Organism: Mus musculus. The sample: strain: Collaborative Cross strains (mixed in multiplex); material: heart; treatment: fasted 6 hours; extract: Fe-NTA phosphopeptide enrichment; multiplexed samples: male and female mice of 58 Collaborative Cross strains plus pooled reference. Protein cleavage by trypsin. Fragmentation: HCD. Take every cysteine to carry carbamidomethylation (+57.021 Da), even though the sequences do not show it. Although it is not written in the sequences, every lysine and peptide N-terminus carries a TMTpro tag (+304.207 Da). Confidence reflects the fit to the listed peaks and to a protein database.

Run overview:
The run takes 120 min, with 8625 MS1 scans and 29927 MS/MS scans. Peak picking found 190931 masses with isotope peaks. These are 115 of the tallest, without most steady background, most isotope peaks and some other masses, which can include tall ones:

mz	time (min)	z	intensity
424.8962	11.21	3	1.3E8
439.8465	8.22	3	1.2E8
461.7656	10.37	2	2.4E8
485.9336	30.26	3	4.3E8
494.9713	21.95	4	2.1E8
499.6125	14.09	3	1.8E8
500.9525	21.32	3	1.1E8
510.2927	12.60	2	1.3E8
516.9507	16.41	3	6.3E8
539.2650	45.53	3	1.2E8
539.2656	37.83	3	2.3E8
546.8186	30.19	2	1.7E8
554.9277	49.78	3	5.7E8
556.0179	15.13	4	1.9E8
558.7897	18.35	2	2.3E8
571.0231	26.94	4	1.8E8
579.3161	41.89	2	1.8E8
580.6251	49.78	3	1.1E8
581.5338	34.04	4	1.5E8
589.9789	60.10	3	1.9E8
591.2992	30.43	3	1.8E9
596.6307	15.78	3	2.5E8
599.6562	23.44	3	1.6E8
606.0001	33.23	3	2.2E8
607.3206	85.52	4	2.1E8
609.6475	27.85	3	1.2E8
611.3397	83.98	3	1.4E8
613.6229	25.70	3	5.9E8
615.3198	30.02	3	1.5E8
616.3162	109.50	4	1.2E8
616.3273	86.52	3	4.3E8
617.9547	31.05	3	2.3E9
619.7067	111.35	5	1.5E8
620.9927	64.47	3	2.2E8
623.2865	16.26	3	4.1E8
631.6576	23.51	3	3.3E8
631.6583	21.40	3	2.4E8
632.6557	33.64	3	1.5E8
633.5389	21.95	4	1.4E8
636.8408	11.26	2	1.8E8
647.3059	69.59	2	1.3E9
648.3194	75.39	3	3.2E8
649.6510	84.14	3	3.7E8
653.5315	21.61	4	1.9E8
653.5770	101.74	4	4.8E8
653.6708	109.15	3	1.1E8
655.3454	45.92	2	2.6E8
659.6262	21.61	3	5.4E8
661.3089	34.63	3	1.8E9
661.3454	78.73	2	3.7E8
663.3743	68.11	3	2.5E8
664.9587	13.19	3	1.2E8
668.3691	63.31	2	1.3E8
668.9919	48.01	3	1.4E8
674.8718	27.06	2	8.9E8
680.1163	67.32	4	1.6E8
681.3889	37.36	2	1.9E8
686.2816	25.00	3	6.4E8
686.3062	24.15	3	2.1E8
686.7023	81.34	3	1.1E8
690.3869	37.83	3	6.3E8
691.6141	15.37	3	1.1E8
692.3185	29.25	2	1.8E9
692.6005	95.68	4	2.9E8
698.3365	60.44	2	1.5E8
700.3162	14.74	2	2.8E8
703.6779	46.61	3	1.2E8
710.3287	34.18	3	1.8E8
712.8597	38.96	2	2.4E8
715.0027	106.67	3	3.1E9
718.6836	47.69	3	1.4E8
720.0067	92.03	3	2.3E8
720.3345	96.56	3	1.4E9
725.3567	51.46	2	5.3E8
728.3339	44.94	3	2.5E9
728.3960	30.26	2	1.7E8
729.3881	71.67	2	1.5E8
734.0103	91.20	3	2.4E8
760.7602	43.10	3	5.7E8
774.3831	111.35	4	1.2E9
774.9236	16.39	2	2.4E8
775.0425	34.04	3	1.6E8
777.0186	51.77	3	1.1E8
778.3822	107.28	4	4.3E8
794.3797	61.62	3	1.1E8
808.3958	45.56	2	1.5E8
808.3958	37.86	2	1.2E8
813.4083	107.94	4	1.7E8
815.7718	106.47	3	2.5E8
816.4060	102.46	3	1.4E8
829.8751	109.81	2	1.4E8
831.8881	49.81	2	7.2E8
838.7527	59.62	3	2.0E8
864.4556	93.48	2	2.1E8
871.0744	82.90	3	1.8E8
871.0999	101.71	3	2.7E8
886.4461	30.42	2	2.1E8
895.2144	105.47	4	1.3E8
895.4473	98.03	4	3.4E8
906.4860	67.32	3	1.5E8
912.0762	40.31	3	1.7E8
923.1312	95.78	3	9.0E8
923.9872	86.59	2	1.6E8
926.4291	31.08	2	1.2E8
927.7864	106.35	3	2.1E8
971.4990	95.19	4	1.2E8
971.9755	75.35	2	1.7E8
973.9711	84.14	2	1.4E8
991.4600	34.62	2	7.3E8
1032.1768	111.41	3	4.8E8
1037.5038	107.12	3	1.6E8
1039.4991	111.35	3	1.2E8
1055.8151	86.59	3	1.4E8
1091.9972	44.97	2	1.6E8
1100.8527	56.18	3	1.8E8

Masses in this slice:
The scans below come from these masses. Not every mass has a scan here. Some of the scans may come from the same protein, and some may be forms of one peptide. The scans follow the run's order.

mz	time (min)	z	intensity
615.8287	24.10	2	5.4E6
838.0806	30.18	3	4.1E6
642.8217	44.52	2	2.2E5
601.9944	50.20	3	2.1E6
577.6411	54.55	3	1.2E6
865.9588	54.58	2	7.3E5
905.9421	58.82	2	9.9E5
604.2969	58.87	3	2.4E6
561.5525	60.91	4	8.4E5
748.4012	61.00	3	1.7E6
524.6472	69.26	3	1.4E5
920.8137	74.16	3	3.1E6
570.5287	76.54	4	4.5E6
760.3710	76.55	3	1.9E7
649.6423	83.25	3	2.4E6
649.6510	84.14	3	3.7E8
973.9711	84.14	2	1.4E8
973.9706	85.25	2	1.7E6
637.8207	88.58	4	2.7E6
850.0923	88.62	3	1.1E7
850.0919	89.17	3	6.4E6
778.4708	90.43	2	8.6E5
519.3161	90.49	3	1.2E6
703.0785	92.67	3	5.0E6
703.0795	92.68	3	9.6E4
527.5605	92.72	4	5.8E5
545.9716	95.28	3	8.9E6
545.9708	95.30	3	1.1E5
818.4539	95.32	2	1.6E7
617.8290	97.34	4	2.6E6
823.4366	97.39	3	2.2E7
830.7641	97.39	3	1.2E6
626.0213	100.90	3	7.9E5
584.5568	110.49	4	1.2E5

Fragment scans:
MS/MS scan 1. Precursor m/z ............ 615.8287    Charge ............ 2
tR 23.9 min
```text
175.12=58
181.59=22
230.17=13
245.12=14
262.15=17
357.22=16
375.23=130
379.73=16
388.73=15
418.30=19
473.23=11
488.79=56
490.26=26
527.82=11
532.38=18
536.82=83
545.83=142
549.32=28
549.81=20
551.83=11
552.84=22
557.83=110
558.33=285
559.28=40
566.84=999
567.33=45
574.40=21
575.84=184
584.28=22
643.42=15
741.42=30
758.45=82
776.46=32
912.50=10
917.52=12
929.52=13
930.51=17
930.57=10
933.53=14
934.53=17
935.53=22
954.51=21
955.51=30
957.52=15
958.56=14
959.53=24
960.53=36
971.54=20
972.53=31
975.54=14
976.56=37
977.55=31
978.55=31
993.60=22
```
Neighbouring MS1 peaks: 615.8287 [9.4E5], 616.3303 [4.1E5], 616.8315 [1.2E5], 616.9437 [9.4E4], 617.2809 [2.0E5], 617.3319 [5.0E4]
Matched peaks: 175.12 (y1+), 245.12 (y2-NH3+), 262.15 (y2+), 357.22 (y3-H2O+), 375.23 (y3+), 379.73 (b4-H3PO4++), 418.30 (b1+), 473.23 (y4-NH3+), 490.26 (y4+), 559.28 (y5-H3PO4+), 566.84 (parent-H3PO4++), 574.40 (b2+), 643.42 (b3-H3PO4+), 758.45 (b4-H3PO4+), 958.56 (b6-H3PO4+)
Best match: LRS[+79.9663]DLSR 0.99
From: Myosin-6 (Myh6, Q02566) (or a close relative)

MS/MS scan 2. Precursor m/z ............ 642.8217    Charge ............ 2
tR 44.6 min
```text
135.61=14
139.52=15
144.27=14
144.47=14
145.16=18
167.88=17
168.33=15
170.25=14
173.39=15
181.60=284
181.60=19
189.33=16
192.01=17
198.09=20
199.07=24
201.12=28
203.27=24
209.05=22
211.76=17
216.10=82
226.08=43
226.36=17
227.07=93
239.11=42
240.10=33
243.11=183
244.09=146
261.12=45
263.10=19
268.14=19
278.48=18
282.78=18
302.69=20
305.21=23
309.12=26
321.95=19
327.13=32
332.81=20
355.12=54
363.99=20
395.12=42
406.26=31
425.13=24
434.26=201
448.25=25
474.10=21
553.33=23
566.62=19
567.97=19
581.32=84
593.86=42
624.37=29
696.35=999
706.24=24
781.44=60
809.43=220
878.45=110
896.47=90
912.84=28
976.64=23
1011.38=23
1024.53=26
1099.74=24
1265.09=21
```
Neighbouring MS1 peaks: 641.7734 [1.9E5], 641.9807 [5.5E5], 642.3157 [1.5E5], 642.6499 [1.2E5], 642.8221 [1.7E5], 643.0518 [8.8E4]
Matched peaks: 198.09 (internal SQ-H2O), 201.12 (internal IS), 216.10 (internal SQ), 243.11 (y2-H2O+), 244.09 (y2-NH3+), 261.12 (y2+), 263.10 (internal FD), 305.21 (cleaved tag), 406.26 (a1+), 434.26 (b1+), 553.33 (a2+), 581.32 (b2+), 696.35 (b3+), 781.44 (a4+), 809.43 (b4+), 878.45 (b5-H2O+), 896.47 (b5+), 1024.53 (b6+)
Best match: EFDISQQN 0.98
From: Myosin-6 (Myh6, Q02566)

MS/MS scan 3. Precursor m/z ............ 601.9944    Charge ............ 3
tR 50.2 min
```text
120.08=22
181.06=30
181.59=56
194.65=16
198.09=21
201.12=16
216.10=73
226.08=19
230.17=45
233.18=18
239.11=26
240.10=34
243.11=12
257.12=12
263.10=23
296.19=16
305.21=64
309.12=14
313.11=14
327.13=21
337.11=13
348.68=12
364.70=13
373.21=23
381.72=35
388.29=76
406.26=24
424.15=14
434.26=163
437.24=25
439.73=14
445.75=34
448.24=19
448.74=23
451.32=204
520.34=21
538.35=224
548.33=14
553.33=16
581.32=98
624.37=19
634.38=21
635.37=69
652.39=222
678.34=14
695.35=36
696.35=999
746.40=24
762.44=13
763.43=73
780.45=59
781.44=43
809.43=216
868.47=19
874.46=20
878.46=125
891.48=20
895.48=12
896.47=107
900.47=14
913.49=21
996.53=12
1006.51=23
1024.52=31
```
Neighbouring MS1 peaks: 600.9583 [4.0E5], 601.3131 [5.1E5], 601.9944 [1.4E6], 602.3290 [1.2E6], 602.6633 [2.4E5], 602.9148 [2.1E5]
Against scan 2, this peptide measures about 519.33 Da heavier. The peaks in common include that scan's b1+, b2+, b3+, b4+, b5+ and b6+. Shifted by that mass: that scan's y2+ to 780.45 (y4+ here).
Matched peaks: 120.08 (imm(F)), 198.09 (internal SQ-H2O), 201.12 (internal IS), 216.10 (internal SQ), 243.11 (internal QN), 257.12 (internal QQ), 263.10 (internal FD), 305.21 (cleaved tag), 381.72 (y4-H2O++), 406.26 (a1+), 434.26 (b1+), 445.75 (y5-H2O++), 451.32 (y1+), 520.34 (y2-H2O+), 538.35 (y2+), 553.33 (a2+), 581.32 (b2+), 634.38 (y3-H2O+), 635.37 (y3-NH3+), 652.39 (y3+), 678.34 (b3-H2O+), 696.35 (b3+), 762.44 (y4-H2O+), 763.43 (y4-NH3+), 780.45 (y4+), 781.44 (a4+), 809.43 (b4+), 868.47 (a5+), 878.46 (b5-H2O+), 891.48 (y5-NH3+), 896.47 (b5+), 996.53 (a6+), 1006.51 (b6-H2O+), 1024.52 (b6+)
Best match: EFDISQQNSK 0.99
From: Myosin-6 (Myh6, Q02566)

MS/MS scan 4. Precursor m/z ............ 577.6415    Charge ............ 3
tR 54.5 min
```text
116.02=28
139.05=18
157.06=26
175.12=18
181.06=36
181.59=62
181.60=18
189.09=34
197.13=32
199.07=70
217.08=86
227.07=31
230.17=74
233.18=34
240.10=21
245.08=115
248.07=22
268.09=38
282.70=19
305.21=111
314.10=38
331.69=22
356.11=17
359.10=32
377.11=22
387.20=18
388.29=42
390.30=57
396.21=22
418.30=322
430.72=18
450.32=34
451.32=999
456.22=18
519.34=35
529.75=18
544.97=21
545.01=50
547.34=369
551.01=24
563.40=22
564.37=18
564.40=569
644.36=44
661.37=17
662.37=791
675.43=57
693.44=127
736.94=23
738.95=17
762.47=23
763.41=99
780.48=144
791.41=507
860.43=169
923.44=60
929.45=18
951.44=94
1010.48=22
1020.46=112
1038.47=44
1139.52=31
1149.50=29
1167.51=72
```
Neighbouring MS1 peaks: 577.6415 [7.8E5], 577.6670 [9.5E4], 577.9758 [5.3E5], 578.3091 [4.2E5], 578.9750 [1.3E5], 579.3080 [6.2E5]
Matched peaks: 189.09 (internal SE-CO), 199.07 (internal SE-H2O), 217.08 (internal SE), 227.07 (internal ED-H2O), 245.08 (internal ED), 248.07 (internal CS), 282.70 (y2++), 305.21 (cleaved tag), 359.10 (internal ECS-H2O), 377.11 (internal ECS), 390.30 (a1+), 418.30 (b1+), 451.32 (y1+), 519.34 (a2+), 547.34 (b2+), 564.40 (y2+), 644.36 (b3-H2O+), 662.37 (b3+), 675.43 (y3-H2O+), 693.44 (y3+), 762.47 (y4-H2O+), 763.41 (a4+), 780.48 (y4+), 791.41 (b4+), 923.44 (a5+), 951.44 (b5+), 1010.48 (a6+), 1020.46 (b6-H2O+), 1038.47 (b6+), 1139.52 (a7+), 1149.50 (b7-H2O+), 1167.51 (b7+)
Best match: LEDECSELK 0.99
From: Myosin-6 (Myh6, Q02566) (or a close relative)

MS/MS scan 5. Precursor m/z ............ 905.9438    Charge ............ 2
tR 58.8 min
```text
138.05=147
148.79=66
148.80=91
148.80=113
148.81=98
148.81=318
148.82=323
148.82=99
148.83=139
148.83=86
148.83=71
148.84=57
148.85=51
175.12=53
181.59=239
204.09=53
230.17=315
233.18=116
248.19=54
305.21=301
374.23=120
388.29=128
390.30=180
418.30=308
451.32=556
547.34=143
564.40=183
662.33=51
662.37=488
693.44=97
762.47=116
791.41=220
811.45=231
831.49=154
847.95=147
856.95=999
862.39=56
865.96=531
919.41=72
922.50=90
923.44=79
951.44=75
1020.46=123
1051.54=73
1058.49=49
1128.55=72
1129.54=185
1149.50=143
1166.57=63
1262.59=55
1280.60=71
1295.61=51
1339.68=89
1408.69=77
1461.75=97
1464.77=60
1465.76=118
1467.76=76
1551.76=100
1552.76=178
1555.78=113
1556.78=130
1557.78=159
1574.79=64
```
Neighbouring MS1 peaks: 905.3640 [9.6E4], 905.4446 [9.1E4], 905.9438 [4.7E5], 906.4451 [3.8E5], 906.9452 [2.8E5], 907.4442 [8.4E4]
Compared with scan 4, the neutral mass is about 79.97 Da heavier. The peaks in common include scan 4's b1+, b2+, b3+, b4+, b5+, y1+, y2+ and y3+.
Matched peaks: 305.21 (cleaved tag), 390.30 (a1+), 418.30 (b1+), 451.32 (y1+), 547.34 (b2+), 564.40 (y2+), 662.37 (b3+), 693.44 (y3+), 762.47 (y4-H3PO4+), 791.41 (b4+), 856.95 (parent-H3PO4++), 922.50 (y5-H3PO4+), 923.44 (a5+), 951.44 (b5+), 1051.54 (y6-H3PO4+), 1166.57 (y7-H3PO4+), 1262.59 (b8-H3PO4+), 1295.61 (y8-H3PO4+)
Best match: LEDECS[+79.9663]ELK 0.99
From: Myosin-6 (Myh6, Q02566) (or a close relative)

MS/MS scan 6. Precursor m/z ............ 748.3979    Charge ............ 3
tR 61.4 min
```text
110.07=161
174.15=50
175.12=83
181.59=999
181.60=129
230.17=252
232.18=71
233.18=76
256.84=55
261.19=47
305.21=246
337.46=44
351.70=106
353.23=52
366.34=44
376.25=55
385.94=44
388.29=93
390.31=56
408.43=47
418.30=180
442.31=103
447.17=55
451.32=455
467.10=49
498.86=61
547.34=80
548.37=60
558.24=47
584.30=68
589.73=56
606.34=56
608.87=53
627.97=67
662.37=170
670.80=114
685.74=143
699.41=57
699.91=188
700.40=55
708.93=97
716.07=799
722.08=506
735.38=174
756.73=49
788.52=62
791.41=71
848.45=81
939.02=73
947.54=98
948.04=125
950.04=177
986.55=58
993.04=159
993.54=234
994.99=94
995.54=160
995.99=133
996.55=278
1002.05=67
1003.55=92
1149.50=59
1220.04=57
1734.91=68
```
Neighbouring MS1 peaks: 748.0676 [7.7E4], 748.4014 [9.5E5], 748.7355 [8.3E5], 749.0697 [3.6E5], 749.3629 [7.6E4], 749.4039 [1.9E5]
Relative to scan 5, this peptide measures about 432.30 Da heavier. The peaks in common include that scan's b1+, b2+, b3+, b4+ and y1+.
Matched peaks: 305.21 (cleaved tag), 390.31 (a1+), 418.30 (b1+), 442.31 (y2++), 451.32 (y1+), 498.86 (y3++), 547.34 (b2+), 662.37 (b3+), 791.41 (b4+), 1149.50 (b7-H3PO4+)
Best match: LEDECS[+79.9663]ELKK 0.90
From: Myosin-6 (Myh6, Q02566) (or a close relative)

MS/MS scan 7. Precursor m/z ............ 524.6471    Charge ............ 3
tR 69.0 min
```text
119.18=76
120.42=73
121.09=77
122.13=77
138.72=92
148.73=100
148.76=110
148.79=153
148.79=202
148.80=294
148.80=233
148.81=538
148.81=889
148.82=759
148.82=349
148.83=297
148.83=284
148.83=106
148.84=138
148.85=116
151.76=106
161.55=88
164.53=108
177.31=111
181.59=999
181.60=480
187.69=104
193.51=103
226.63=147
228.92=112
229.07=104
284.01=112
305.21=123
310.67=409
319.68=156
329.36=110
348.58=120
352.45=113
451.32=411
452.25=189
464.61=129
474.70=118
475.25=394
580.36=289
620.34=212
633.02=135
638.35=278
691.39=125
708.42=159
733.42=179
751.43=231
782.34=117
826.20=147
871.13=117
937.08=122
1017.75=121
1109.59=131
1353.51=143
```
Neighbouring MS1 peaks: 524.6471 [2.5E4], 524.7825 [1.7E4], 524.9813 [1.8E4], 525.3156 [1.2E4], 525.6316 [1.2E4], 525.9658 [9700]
Matched peaks: 305.21 (cleaved tag), 451.32 (y1+), 452.25 (b1+), 580.36 (y2+), 620.34 (b3-H2O+), 638.35 (b3+), 691.39 (y3-NH3+), 708.42 (y3+), 733.42 (b4-H2O+), 751.43 (b4+)
Best match: M[+15.9949]VSLLQEK 0.99
From: Myosin-6 (Myh6, Q02566) (or a close relative)

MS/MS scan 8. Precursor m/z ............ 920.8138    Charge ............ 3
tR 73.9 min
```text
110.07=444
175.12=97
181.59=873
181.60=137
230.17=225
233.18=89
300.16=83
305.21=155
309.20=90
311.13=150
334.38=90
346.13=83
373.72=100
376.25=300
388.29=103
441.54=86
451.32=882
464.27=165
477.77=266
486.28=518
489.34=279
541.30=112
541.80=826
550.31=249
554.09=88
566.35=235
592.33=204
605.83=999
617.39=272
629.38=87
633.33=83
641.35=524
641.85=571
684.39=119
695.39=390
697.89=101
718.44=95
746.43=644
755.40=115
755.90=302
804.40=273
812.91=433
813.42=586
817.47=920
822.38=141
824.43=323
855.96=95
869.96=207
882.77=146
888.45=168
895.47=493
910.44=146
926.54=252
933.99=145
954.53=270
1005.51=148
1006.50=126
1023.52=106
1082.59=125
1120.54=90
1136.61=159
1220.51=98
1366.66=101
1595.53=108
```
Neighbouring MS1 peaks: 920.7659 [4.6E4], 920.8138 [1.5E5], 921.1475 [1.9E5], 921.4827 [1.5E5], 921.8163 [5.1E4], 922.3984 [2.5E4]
Matched peaks: 110.07 (imm(H)), 300.16 (internal ALD), 305.21 (cleaved tag), 376.25 (b1+), 451.32 (y1+), 477.77 (b6++), 489.34 (b2+), 541.80 (b7++), 566.35 (y2+), 605.83 (b8++), 617.39 (b3+), 641.35 (b9++), 641.85 (b9++ isotope), 695.39 (y3+), 697.89 (b10++), 718.44 (a4+), 746.43 (b4+), 755.40 (b11++), 804.40 (b12-NH3++), 812.91 (b12++), 813.42 (b12++ isotope), 817.47 (b5+), 824.43 (y4+), 895.47 (y5+), 926.54 (a6+), 954.53 (b6+), 1005.51 (y6-H2O+), 1006.50 (y6-NH3+), 1023.52 (y6+), 1082.59 (b7+), 1136.61 (y7+), 1366.66 (y9+)
Best match: ALQEAHQQALDDLQAEEDK 0.99
From: Myosin-6 (Myh6, Q02566) (or a close relative)

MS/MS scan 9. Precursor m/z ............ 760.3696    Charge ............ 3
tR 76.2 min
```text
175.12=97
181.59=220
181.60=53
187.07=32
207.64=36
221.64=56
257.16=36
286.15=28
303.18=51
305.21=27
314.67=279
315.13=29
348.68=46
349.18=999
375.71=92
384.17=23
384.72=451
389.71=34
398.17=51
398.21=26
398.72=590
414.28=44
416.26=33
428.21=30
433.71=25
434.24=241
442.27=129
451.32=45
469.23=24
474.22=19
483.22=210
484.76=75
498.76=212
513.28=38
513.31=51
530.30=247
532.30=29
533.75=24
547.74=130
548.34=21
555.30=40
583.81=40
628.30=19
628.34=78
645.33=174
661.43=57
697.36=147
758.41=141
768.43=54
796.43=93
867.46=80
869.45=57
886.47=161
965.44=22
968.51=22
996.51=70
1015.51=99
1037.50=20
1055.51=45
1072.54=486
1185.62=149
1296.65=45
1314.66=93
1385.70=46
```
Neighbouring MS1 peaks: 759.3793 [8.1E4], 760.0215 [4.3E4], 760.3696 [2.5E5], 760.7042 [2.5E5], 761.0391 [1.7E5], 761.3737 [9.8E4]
Matched peaks: 175.12 (y1+), 187.07 (internal AD), 221.64 (b1++), 257.16 (b2++), 286.15 (y2-NH3+), 303.18 (y2+), 305.21 (cleaved tag), 314.67 (b3++), 315.13 (internal GEQ), 349.18 (b4-H3PO4++), 398.17 (b4++), 398.72 (b5-H3PO4++), 414.28 (a1+), 416.26 (y3+), 428.21 (internal LGEQ), 434.24 (b6-H3PO4++), 442.27 (b1+), 474.22 (b6-H2O++), 483.22 (b6++), 498.76 (b7-H3PO4++), 513.28 (y4-NH3+), 513.31 (b2+), 530.30 (y4+), 547.74 (b7++), 555.30 (b8-H3PO4++), 583.81 (b9-H3PO4++), 628.30 (y5-NH3+), 628.34 (b3+), 645.33 (y5+), 697.36 (b4-H3PO4+), 758.41 (y6+), 796.43 (b5-H3PO4+), 867.46 (b6-H3PO4+), 869.45 (y7-NH3+), 886.47 (y7+), 965.44 (b6+), 996.51 (b7-H3PO4+), 1015.51 (y8+), 1055.51 (y9-NH3+), 1072.54 (y9+), 1185.62 (y10+), 1296.65 (y11-H2O+), 1314.66 (y11+), 1385.70 (y12+)
Best match: HADS[+79.9663]VAELGEQIDNLQR 0.99
From: Myosin-6 (Myh6, Q02566) (or a close relative)

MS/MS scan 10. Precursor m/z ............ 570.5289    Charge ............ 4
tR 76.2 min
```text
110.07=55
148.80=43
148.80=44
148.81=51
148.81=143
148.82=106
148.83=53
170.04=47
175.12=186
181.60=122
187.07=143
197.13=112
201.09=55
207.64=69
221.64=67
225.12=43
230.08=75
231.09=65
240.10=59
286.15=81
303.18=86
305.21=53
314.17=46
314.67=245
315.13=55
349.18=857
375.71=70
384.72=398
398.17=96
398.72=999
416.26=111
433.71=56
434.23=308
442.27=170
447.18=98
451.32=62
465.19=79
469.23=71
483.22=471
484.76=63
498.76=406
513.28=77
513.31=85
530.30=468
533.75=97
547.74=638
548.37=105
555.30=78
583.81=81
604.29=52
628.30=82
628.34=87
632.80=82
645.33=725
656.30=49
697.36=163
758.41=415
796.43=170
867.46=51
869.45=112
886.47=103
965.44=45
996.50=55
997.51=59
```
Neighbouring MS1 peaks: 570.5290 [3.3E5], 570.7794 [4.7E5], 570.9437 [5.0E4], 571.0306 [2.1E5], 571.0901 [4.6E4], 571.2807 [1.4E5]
The same neutral mass as scan 9, in a different charge state and at about the same time. Shared peaks include scan 9's b7++, y1+, y2+, y3+, y4+, y5+, y6+ and y7+.
Matched peaks: 110.07 (imm(H)), 175.12 (y1+), 187.07 (internal AD), 201.09 (internal AE), 221.64 (b1++), 230.08 (internal DN), 286.15 (y2-NH3+), 303.18 (y2+), 305.21 (cleaved tag), 314.17 (internal AEL), 314.67 (b3++), 315.13 (internal GEQ), 349.18 (b4-H3PO4++), 398.17 (b4++), 398.72 (b5-H3PO4++), 416.26 (y3+), 434.23 (b6-H3PO4++), 442.27 (b1+), 483.22 (b6++), 498.76 (b7-H3PO4++), 513.28 (y4-NH3+), 513.31 (b2+), 530.30 (y4+), 547.74 (b7++), 555.30 (b8-H3PO4++), 583.81 (b9-H3PO4++), 604.29 (b8++), 628.30 (y5-NH3+), 628.34 (b3+), 632.80 (b9++), 645.33 (y5+), 697.36 (b4-H3PO4+), 758.41 (y6+), 796.43 (b5-H3PO4+), 867.46 (b6-H3PO4+), 869.45 (y7-NH3+), 886.47 (y7+), 965.44 (b6+), 996.50 (b7-H3PO4+), 997.51 (y8-H2O+)
Best match: HADS[+79.9663]VAELGEQIDNLQR 0.99
From: Myosin-6 (Myh6, Q02566) (or a close relative)

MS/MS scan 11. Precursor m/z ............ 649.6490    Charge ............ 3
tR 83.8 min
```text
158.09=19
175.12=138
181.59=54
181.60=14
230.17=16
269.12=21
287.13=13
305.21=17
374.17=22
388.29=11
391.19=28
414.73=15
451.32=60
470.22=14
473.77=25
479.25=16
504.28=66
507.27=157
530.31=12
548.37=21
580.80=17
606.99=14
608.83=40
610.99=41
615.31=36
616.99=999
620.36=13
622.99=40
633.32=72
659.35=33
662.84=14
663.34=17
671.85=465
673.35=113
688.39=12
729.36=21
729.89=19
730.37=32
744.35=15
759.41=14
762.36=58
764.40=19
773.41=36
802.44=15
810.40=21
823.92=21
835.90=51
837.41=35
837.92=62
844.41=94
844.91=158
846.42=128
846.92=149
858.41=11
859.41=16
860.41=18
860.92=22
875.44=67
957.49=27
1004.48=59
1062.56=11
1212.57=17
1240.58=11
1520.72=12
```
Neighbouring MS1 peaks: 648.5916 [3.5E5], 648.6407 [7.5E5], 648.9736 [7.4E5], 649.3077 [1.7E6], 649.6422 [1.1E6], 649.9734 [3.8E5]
Matched peaks: 158.09 (y1-NH3+), 175.12 (y1+), 287.13 (y2-NH3+), 305.21 (cleaved tag), 374.17 (y3-NH3+), 391.19 (y3+), 504.28 (y4+), 507.27 (b2+), 580.80 (y9++), 608.83 (b8-H3PO4++), 615.31 (y5-H2O+), 616.99 (parent-H3PO4+++), 620.36 (b3+), 633.32 (y5+), 671.85 (y11-H3PO4++), 673.35 (b9-H3PO4++), 729.36 (y12-H3PO4++), 729.89 (b10-H3PO4++), 744.35 (y6-H2O+), 762.36 (y6+), 773.41 (b11-H3PO4++), 858.41 (y7-NH3+), 875.44 (y7+), 1004.48 (y8+)
Best match: SDLS[+79.9663]RELEEISER 0.99
From: Myosin-6 (Myh6, Q02566) (or a close relative)

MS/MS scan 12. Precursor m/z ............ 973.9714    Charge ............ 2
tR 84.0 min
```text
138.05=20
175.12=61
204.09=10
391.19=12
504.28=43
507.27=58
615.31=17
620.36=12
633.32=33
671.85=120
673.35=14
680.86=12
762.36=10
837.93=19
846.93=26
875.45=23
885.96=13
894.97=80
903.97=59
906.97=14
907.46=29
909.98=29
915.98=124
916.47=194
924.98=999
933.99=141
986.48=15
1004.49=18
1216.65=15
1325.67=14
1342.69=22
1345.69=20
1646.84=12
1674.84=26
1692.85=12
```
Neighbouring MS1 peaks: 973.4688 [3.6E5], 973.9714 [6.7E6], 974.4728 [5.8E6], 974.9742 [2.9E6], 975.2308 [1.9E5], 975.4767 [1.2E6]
The same neutral mass as scan 11, at another charge and at about the same time. Recurring here: scan 11's b3+, y1+, y3+, y4+, y5+, y6+, y7+ and y8+.
Matched peaks: 175.12 (y1+), 391.19 (y3+), 504.28 (y4+), 507.27 (b2+), 615.31 (y5-H2O+), 620.36 (b3+), 633.32 (y5+), 671.85 (y11-H3PO4++), 673.35 (b9-H3PO4++), 762.36 (y6+), 837.93 (b12-H3PO4++), 875.45 (y7+), 924.98 (parent-H3PO4++), 986.48 (y8-H2O+), 1004.49 (y8+), 1216.65 (b8-H3PO4+), 1342.69 (y11-H3PO4+), 1345.69 (b9-H3PO4+), 1674.84 (b12-H3PO4+)
Best match: SDLS[+79.9663]RELEEISER 0.99
From: Myosin-6 (Myh6, Q02566) (or a close relative)

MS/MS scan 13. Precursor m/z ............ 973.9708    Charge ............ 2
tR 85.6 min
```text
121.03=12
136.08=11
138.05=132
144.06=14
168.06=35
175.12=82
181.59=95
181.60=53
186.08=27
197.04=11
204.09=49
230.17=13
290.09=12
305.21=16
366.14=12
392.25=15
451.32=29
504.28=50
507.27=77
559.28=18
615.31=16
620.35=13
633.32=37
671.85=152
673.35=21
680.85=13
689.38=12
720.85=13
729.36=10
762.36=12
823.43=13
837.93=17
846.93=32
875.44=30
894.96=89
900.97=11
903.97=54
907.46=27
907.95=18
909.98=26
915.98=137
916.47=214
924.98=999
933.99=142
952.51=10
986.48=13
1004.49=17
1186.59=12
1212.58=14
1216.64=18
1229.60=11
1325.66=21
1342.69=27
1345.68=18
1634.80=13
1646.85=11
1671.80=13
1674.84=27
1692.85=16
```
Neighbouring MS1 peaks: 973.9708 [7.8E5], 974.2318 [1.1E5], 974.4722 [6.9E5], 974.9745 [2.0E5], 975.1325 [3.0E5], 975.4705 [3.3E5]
The same precursor as scan 12, but 2 min later. The peaks in common include scan 12's b2+, b3+, y1+, y4+, y5+, y6+, y7+ and y8+.
Matched peaks: 175.12 (y1+), 305.21 (cleaved tag), 392.25 (b1+), 504.28 (y4+), 507.27 (b2+), 615.31 (y5-H2O+), 620.35 (b3+), 633.32 (y5+), 671.85 (y11-H3PO4++), 673.35 (b9-H3PO4++), 689.38 (b4-H3PO4+), 729.36 (y12-H3PO4++), 762.36 (y6+), 837.93 (b12-H3PO4++), 875.44 (y7+), 924.98 (parent-H3PO4++), 986.48 (y8-H2O+), 1004.49 (y8+), 1216.64 (b8-H3PO4+), 1229.60 (y10-H3PO4+), 1342.69 (y11-H3PO4+), 1345.68 (b9-H3PO4+), 1674.84 (b12-H3PO4+)
Best match: SDLS[+79.9663]RELEEISER 0.99
From: Myosin-6 (Myh6, Q02566) (or a close relative)

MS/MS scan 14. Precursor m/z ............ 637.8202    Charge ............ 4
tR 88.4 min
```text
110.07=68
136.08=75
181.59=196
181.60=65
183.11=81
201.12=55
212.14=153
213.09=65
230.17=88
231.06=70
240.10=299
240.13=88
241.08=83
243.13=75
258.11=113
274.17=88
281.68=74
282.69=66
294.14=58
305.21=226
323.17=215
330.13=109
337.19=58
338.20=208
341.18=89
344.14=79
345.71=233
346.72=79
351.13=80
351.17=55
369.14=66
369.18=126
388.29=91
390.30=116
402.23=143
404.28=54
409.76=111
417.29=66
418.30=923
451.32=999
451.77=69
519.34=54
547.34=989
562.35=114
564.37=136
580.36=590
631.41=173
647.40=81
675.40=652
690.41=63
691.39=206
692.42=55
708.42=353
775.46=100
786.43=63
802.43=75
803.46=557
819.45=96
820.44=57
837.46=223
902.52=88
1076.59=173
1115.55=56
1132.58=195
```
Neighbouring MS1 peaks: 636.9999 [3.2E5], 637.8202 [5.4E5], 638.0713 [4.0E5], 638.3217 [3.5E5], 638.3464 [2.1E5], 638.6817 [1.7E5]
Matched peaks: 231.06 (internal DD), 240.10 (internal EQ-H2O), 243.13 (internal LE), 258.11 (internal EQ), 281.68 (y2-H2O++), 305.21 (cleaved tag), 330.13 (internal VDD), 344.14 (internal DDL), 345.71 (y3-H2O++), 390.30 (a1+), 418.30 (b1+), 451.32 (y1+), 519.34 (a2+), 547.34 (b2+), 562.35 (y2-H2O+), 580.36 (y2+), 647.40 (a3+), 675.40 (b3+), 690.41 (y3-H2O+), 691.39 (y3-NH3+), 708.42 (y3+), 775.46 (a4+), 786.43 (b4-NH3+), 803.46 (b4+), 819.45 (y4-H2O+), 820.44 (y4-NH3+), 837.46 (y4+), 902.52 (b5+), 1076.59 (y7-H3PO4+), 1115.55 (b7-NH3+), 1132.58 (b7+)
Best match: LEQQVDDLEGS[+79.9663]LEQEK 0.99
From: Myosin-6 (Myh6, Q02566) (or a close relative)

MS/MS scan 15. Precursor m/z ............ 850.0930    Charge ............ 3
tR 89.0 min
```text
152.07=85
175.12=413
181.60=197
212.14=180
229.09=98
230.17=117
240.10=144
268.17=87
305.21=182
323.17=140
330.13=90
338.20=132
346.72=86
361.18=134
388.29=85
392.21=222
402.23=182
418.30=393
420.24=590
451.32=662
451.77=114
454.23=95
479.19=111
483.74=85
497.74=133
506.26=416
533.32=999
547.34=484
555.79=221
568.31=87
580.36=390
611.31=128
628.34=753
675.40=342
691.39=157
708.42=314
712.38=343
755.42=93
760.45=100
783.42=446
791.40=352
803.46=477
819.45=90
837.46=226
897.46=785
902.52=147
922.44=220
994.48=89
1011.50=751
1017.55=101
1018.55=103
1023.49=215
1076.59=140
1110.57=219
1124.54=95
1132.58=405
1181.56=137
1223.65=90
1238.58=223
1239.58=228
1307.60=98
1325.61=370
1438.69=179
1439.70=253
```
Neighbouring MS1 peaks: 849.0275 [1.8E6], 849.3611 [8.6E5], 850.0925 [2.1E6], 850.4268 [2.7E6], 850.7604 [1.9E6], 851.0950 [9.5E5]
Same neutral mass as scan 14, at another charge. The peaks in common include scan 14's b3+, b4+, b5+, b7+, y1+, y2+, y3+ and y4+.
Matched peaks: 305.21 (cleaved tag), 330.13 (internal VDD), 418.30 (b1+), 451.32 (y1+), 547.34 (b2+), 580.36 (y2+), 675.40 (b3+), 691.39 (y3-NH3+), 708.42 (y3+), 803.46 (b4+), 819.45 (y4-H2O+), 837.46 (y4+), 902.52 (b5+), 1017.55 (b6+), 1018.55 (b6+ isotope), 1076.59 (y7-H3PO4+), 1132.58 (b7+)
Best match: LEQQVDDLEGS[+79.9663]LEQEK 0.99
From: Myosin-6 (Myh6, Q02566) (or a close relative)

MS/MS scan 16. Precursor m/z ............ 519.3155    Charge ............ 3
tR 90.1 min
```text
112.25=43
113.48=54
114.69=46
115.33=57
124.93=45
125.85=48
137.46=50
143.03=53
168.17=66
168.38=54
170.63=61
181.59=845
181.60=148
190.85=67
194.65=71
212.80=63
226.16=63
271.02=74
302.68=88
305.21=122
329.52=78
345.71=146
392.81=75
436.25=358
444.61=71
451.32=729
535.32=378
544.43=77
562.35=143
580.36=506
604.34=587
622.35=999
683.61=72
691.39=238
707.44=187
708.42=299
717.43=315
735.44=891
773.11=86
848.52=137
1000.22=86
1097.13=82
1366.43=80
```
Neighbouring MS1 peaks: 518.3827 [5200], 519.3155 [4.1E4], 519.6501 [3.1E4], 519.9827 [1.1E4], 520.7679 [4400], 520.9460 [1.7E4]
Against scan 7, the neutral mass is about 15.99 Da lighter. The peaks in common include that scan's y1+, y2+ and y3+. Moved by the same mass: that scan's b1+ to 436.25, b3+ to 622.35, b4+ to 735.44.
Matched peaks: 226.16 (y1++), 305.21 (cleaved tag), 345.71 (y3-H2O++), 436.25 (b1+), 451.32 (y1+), 535.32 (b2+), 562.35 (y2-H2O+), 580.36 (y2+), 604.34 (b3-H2O+), 622.35 (b3+), 691.39 (y3-NH3+), 707.44 (a4+), 708.42 (y3+), 717.43 (b4-H2O+), 735.44 (b4+), 848.52 (b5+)
Best match: MVSLLQEK 0.99
From: Myosin-6 (Myh6, Q02566) (or a close relative)

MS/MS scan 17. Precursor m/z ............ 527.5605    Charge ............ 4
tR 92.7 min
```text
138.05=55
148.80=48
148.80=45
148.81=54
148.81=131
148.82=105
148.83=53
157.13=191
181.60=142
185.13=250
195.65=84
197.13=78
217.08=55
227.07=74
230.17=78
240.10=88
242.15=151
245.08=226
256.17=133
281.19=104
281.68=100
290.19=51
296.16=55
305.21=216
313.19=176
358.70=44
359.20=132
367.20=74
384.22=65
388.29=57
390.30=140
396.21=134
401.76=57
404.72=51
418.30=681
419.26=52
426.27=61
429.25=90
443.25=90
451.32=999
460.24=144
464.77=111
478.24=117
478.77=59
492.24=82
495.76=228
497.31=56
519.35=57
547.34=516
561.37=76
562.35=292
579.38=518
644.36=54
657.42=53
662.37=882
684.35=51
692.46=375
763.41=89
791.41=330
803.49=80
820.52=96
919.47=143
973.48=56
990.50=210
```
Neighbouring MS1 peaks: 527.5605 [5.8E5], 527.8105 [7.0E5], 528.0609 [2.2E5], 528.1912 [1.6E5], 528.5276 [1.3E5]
Matched peaks: 157.13 (internal AL-CO), 185.13 (internal AL), 217.08 (internal ED-CO), 227.07 (internal ED-H2O), 242.15 (internal LQ), 245.08 (internal ED), 256.17 (internal ALA), 281.68 (y2-NH3++), 290.19 (y2++), 305.21 (cleaved tag), 313.19 (internal QAL), 384.22 (internal QALA), 390.30 (a1+), 418.30 (b1+), 426.27 (internal LALQ), 451.32 (y1+), 519.35 (a2+), 547.34 (b2+), 561.37 (y2-H2O+), 562.35 (y2-NH3+), 579.38 (y2+), 644.36 (b3-H2O+), 662.37 (b3+), 692.46 (y3+), 763.41 (a4+), 791.41 (b4+), 803.49 (y4-NH3+), 820.52 (y4+), 919.47 (b5+), 973.48 (b6-NH3+), 990.50 (b6+)
Best match: IEDEQALALQLQK 0.99
From: Myosin-6 (Myh6, Q02566)

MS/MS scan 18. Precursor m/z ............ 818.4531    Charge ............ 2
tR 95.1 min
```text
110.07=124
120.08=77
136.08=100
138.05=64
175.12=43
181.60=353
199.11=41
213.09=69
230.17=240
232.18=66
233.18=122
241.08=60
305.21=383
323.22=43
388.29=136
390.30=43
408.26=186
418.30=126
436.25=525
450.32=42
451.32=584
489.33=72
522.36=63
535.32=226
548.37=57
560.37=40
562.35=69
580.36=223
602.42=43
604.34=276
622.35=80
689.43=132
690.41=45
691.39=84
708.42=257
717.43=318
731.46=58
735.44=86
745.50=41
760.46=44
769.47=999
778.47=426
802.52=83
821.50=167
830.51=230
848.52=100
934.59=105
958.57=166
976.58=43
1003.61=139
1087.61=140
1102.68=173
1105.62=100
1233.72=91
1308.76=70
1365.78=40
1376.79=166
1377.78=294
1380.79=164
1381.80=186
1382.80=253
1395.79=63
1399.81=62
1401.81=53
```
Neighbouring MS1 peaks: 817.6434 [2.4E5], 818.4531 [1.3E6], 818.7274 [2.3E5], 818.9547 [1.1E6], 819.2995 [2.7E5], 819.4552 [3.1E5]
Against scan 16, this peptide measures about 79.97 Da heavier. The peaks in common include scan 16's b1+, b2+, y1+, y2+ and y3+.
Matched peaks: 305.21 (cleaved tag), 408.26 (a1+), 436.25 (b1+), 451.32 (y1+), 535.32 (b2+), 562.35 (y2-H2O+), 580.36 (y2+), 604.34 (b3-H3PO4+), 690.41 (y3-H2O+), 691.39 (y3-NH3+), 708.42 (y3+), 717.43 (b4-H3PO4+), 769.47 (parent-H3PO4++), 821.50 (y4+), 830.51 (b5-H3PO4+), 934.59 (y5+), 958.57 (b6-H3PO4+), 1003.61 (y6-H3PO4+), 1087.61 (b7-H3PO4+), 1102.68 (y7-H3PO4+)
Best match: MVS[+79.9663]LLQEK 0.99
From: Myosin-6 (Myh6, Q02566) (or a close relative)

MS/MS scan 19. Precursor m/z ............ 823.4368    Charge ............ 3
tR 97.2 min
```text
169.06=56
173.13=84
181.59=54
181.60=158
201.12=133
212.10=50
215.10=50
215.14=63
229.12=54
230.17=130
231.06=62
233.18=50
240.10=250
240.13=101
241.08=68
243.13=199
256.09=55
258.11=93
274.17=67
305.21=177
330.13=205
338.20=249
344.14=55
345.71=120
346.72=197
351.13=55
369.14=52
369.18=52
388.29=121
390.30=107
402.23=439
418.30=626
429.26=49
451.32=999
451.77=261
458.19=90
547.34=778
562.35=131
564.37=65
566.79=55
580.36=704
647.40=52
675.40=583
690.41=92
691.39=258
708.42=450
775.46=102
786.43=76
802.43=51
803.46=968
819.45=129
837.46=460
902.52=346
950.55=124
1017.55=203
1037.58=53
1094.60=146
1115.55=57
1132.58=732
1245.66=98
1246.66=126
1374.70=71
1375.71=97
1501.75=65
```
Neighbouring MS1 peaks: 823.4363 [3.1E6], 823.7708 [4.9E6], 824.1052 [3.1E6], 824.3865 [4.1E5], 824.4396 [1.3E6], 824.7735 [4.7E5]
Against scan 14, the neutral mass is about 79.96 Da lighter. Recurring here: that scan's b3+, b4+, b5+, b7+, y1+, y2+, y3+ and y4+.
Matched peaks: 173.13 (internal SL-CO), 201.12 (internal SL), 215.10 (internal VD), 215.14 (internal LE-CO), 229.12 (internal DL), 231.06 (internal DD), 240.10 (internal EQ-H2O), 243.13 (internal LE), 258.11 (internal EQ), 305.21 (cleaved tag), 330.13 (internal VDD), 344.14 (internal DDL), 345.71 (y3-H2O++), 390.30 (a1+), 418.30 (b1+), 451.32 (y1+), 458.19 (internal QVDD), 547.34 (b2+), 562.35 (y2-H2O+), 580.36 (y2+), 647.40 (a3+), 675.40 (b3+), 690.41 (y3-H2O+), 691.39 (y3-NH3+), 708.42 (y3+), 775.46 (a4+), 786.43 (b4-NH3+), 803.46 (b4+), 819.45 (y4-H2O+), 837.46 (y4+), 902.52 (b5+), 950.55 (y5+), 1017.55 (b6+), 1037.58 (y6+), 1094.60 (y7+), 1115.55 (b7-NH3+), 1132.58 (b7+), 1245.66 (b8+), 1246.66 (b8+ isotope), 1374.70 (b9+), 1375.71 (b9+ isotope)
Best match: LEQQVDDLEGSLEQEK 0.99
From: Myosin-6 (Myh6, Q02566) (or a close relative)

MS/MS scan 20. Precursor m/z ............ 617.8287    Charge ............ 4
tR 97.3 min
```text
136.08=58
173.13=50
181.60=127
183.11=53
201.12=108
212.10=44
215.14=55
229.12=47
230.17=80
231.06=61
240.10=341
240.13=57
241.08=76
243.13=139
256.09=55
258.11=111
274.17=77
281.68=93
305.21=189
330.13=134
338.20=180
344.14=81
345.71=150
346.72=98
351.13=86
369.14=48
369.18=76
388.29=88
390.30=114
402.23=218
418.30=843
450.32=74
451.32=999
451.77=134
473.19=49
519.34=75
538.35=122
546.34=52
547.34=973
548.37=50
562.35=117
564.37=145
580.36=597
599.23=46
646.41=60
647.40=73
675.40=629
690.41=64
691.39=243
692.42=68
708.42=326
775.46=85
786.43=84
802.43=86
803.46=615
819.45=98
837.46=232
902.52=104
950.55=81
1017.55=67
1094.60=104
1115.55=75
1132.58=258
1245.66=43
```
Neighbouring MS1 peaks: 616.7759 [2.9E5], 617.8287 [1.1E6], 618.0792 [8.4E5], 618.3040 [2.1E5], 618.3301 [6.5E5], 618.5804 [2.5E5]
The same neutral mass as scan 19, at another charge and at about the same time. The peaks in common include scan 19's b7+, b8+, y1+, y2+, y3+, y4+, y5+ and y7+.
Matched peaks: 173.13 (internal SL-CO), 183.11 (internal SL-H2O), 201.12 (internal SL), 215.14 (internal LE-CO), 229.12 (internal DL), 231.06 (internal DD), 240.10 (internal EQ-H2O), 243.13 (internal LE), 258.11 (internal EQ), 281.68 (y2-H2O++), 305.21 (cleaved tag), 330.13 (internal VDD), 344.14 (internal DDL), 345.71 (y3-H2O++), 390.30 (a1+), 418.30 (b1+), 451.32 (y1+), 473.19 (internal DDLE), 519.34 (a2+), 547.34 (b2+), 562.35 (y2-H2O+), 580.36 (y2+), 647.40 (a3+), 675.40 (b3+), 690.41 (y3-H2O+), 691.39 (y3-NH3+), 708.42 (y3+), 775.46 (a4+), 786.43 (b4-NH3+), 803.46 (b4+), 819.45 (y4-H2O+), 837.46 (y4+), 902.52 (b5+), 950.55 (y5+), 1017.55 (b6+), 1094.60 (y7+), 1115.55 (b7-NH3+), 1132.58 (b7+), 1245.66 (b8+)
Best match: LEQQVDDLEGSLEQEK 0.99
From: Myosin-6 (Myh6, Q02566) (or a close relative)

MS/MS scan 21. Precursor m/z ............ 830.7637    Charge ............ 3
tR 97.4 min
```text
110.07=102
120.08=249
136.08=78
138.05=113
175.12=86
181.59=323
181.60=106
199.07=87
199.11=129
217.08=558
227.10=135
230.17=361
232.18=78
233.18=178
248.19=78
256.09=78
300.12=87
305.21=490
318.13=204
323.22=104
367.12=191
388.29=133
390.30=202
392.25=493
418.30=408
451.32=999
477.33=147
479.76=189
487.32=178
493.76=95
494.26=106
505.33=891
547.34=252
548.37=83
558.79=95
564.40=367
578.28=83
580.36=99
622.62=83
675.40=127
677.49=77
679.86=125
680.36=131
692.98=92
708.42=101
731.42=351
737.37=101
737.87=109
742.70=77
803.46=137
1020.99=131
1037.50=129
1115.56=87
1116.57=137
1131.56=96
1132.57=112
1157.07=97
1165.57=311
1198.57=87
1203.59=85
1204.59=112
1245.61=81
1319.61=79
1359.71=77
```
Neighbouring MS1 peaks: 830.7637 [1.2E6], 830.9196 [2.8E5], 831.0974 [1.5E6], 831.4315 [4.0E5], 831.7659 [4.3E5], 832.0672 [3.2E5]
Compared with scan 19, the neutral mass is about 21.98 Da heavier. The peaks in common include that scan's b1+, b2+, b3+, b4+, b7+, y1+, y2+ and y3+.
Matched peaks: 305.21 (cleaved tag), 390.30 (a1+), 418.30 (b1+), 451.32 (y1+), 547.34 (b2+), 558.79 (y7++), 580.36 (y2+), 675.40 (b3+), 679.86 (y9++), 680.36 (y9++ isotope), 708.42 (y3+), 737.37 (y10++), 737.87 (y10++ isotope), 803.46 (b4+), 1115.56 (b7-NH3+), 1132.57 (b7+), 1245.61 (y8+)
Best match: LEQQVDDLEGSLEQEK + a sodium ion in place of a proton (+21.982 Da) (site open) 0.90
From: Myosin-6 (Myh6, Q02566) (or a close relative)

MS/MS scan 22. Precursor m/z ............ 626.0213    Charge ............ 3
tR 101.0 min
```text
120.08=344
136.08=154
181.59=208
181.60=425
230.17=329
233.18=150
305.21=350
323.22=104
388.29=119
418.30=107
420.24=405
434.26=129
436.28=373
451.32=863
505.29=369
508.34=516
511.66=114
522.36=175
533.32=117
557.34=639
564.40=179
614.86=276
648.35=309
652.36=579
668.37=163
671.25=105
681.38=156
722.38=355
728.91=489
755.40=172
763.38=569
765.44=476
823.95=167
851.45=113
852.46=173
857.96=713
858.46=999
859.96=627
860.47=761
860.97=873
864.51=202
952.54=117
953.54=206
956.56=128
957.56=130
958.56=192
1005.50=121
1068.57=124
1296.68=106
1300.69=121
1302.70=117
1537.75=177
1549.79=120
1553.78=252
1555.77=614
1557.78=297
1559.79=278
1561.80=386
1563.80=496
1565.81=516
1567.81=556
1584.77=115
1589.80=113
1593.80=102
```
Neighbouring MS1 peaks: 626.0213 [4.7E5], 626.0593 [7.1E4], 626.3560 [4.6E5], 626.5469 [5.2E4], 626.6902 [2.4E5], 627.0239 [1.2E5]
Matched peaks: nothing assigned
Best match: unidentified

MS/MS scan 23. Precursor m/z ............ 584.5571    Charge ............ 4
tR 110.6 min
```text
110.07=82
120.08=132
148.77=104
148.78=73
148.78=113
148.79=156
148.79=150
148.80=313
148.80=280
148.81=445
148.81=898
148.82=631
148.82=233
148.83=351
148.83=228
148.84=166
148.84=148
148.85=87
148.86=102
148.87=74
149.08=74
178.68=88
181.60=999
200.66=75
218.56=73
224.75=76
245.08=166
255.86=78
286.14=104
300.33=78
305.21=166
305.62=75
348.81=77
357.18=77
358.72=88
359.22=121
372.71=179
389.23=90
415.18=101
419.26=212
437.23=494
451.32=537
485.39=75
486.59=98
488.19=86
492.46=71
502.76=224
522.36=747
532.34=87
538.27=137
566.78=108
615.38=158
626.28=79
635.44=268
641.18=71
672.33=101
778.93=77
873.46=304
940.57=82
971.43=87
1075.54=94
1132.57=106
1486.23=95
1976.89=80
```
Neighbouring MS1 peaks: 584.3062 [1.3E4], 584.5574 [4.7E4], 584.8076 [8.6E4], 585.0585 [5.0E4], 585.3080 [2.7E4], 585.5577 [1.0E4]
Matched peaks: 286.14 (internal GLD), 305.21 (cleaved tag), 357.18 (internal AGLD), 415.18 (internal GLDE), 419.26 (b1+), 451.32 (y1+), 522.36 (y2+), 532.34 (b2+), 615.38 (b3-H3PO4+), 635.44 (y3+), 873.46 (b5-H3PO4+), 971.43 (b5+), 1075.54 (b7-H3PO4+), 1132.57 (b8-H3PO4+)
Best match: NLT[+79.9663]EEMAGLDEIIAK 0.99
From: Myosin-6 (Myh6, Q02566)

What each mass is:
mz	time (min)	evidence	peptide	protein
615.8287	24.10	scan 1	LRS[+79.9663]DLSR	Myh6 (or a close relative)
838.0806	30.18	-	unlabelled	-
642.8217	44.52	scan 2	EFDISQQN	Myh6
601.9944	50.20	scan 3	EFDISQQNSK	Myh6
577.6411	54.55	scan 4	LEDECSELK	Myh6 (or a close relative)
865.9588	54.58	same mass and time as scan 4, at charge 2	LEDECSELK	Myh6 (or a close relative)
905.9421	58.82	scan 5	LEDECS[+79.9663]ELK	Myh6 (or a close relative)
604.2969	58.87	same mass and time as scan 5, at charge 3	LEDECS[+79.9663]ELK	Myh6 (or a close relative)
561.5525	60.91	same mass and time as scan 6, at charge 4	LEDECS[+79.9663]ELKK	Myh6 (or a close relative)
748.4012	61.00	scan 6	LEDECS[+79.9663]ELKK	Myh6 (or a close relative)
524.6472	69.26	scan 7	M[+15.9949]VSLLQEK	Myh6 (or a close relative)
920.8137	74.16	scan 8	ALQEAHQQALDDLQAEEDK	Myh6 (or a close relative)
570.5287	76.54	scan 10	HADS[+79.9663]VAELGEQIDNLQR	Myh6 (or a close relative)
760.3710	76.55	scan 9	HADS[+79.9663]VAELGEQIDNLQR	Myh6 (or a close relative)
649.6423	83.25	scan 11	SDLS[+79.9663]RELEEISER	Myh6 (or a close relative)
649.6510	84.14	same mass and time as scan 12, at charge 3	SDLS[+79.9663]RELEEISER	Myh6 (or a close relative)
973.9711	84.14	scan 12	SDLS[+79.9663]RELEEISER	Myh6 (or a close relative)
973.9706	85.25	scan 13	SDLS[+79.9663]RELEEISER	Myh6 (or a close relative)
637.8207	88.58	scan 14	LEQQVDDLEGS[+79.9663]LEQEK	Myh6 (or a close relative)
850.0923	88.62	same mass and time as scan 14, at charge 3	LEQQVDDLEGS[+79.9663]LEQEK	Myh6 (or a close relative)
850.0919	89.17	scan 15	LEQQVDDLEGS[+79.9663]LEQEK	Myh6 (or a close relative)
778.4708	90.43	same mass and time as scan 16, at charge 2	MVSLLQEK	Myh6 (or a close relative)
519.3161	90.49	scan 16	MVSLLQEK	Myh6 (or a close relative)
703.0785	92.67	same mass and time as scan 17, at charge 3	IEDEQALALQLQK	Myh6
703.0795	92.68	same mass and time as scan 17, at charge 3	IEDEQALALQLQK	Myh6
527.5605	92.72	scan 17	IEDEQALALQLQK	Myh6
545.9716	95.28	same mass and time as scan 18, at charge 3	MVS[+79.9663]LLQEK	Myh6 (or a close relative)
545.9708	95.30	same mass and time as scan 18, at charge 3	MVS[+79.9663]LLQEK	Myh6 (or a close relative)
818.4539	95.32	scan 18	MVS[+79.9663]LLQEK	Myh6 (or a close relative)
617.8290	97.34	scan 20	LEQQVDDLEGSLEQEK	Myh6 (or a close relative)
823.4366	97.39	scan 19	LEQQVDDLEGSLEQEK	Myh6 (or a close relative)
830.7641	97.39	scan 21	LEQQVDDLEGSLEQEK with a sodium ion in place of a proton (+21.982 Da) (unlocalised)	Myh6 (or a close relative)
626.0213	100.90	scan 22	unlabelled	-
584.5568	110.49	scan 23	NLT[+79.9663]EEMAGLDEIIAK	Myh6

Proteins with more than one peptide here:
- Scans 1, 2, 3, 4, 5, 6, 7, 8, 9, 10, 11, 12, 13, 14, 15, 16, 17, 18, 19, 20, 21 and 23: 12 peptides of Myosin-6 (Myh6, Q02566). These scans cover residues 879-886, 945-954, 979-993, 1000-1018, 1029-1044, 1086-1108, 1137-1151 and 1198-1214 of its 1938 residues. 8 of the peptides could also come from a close relative.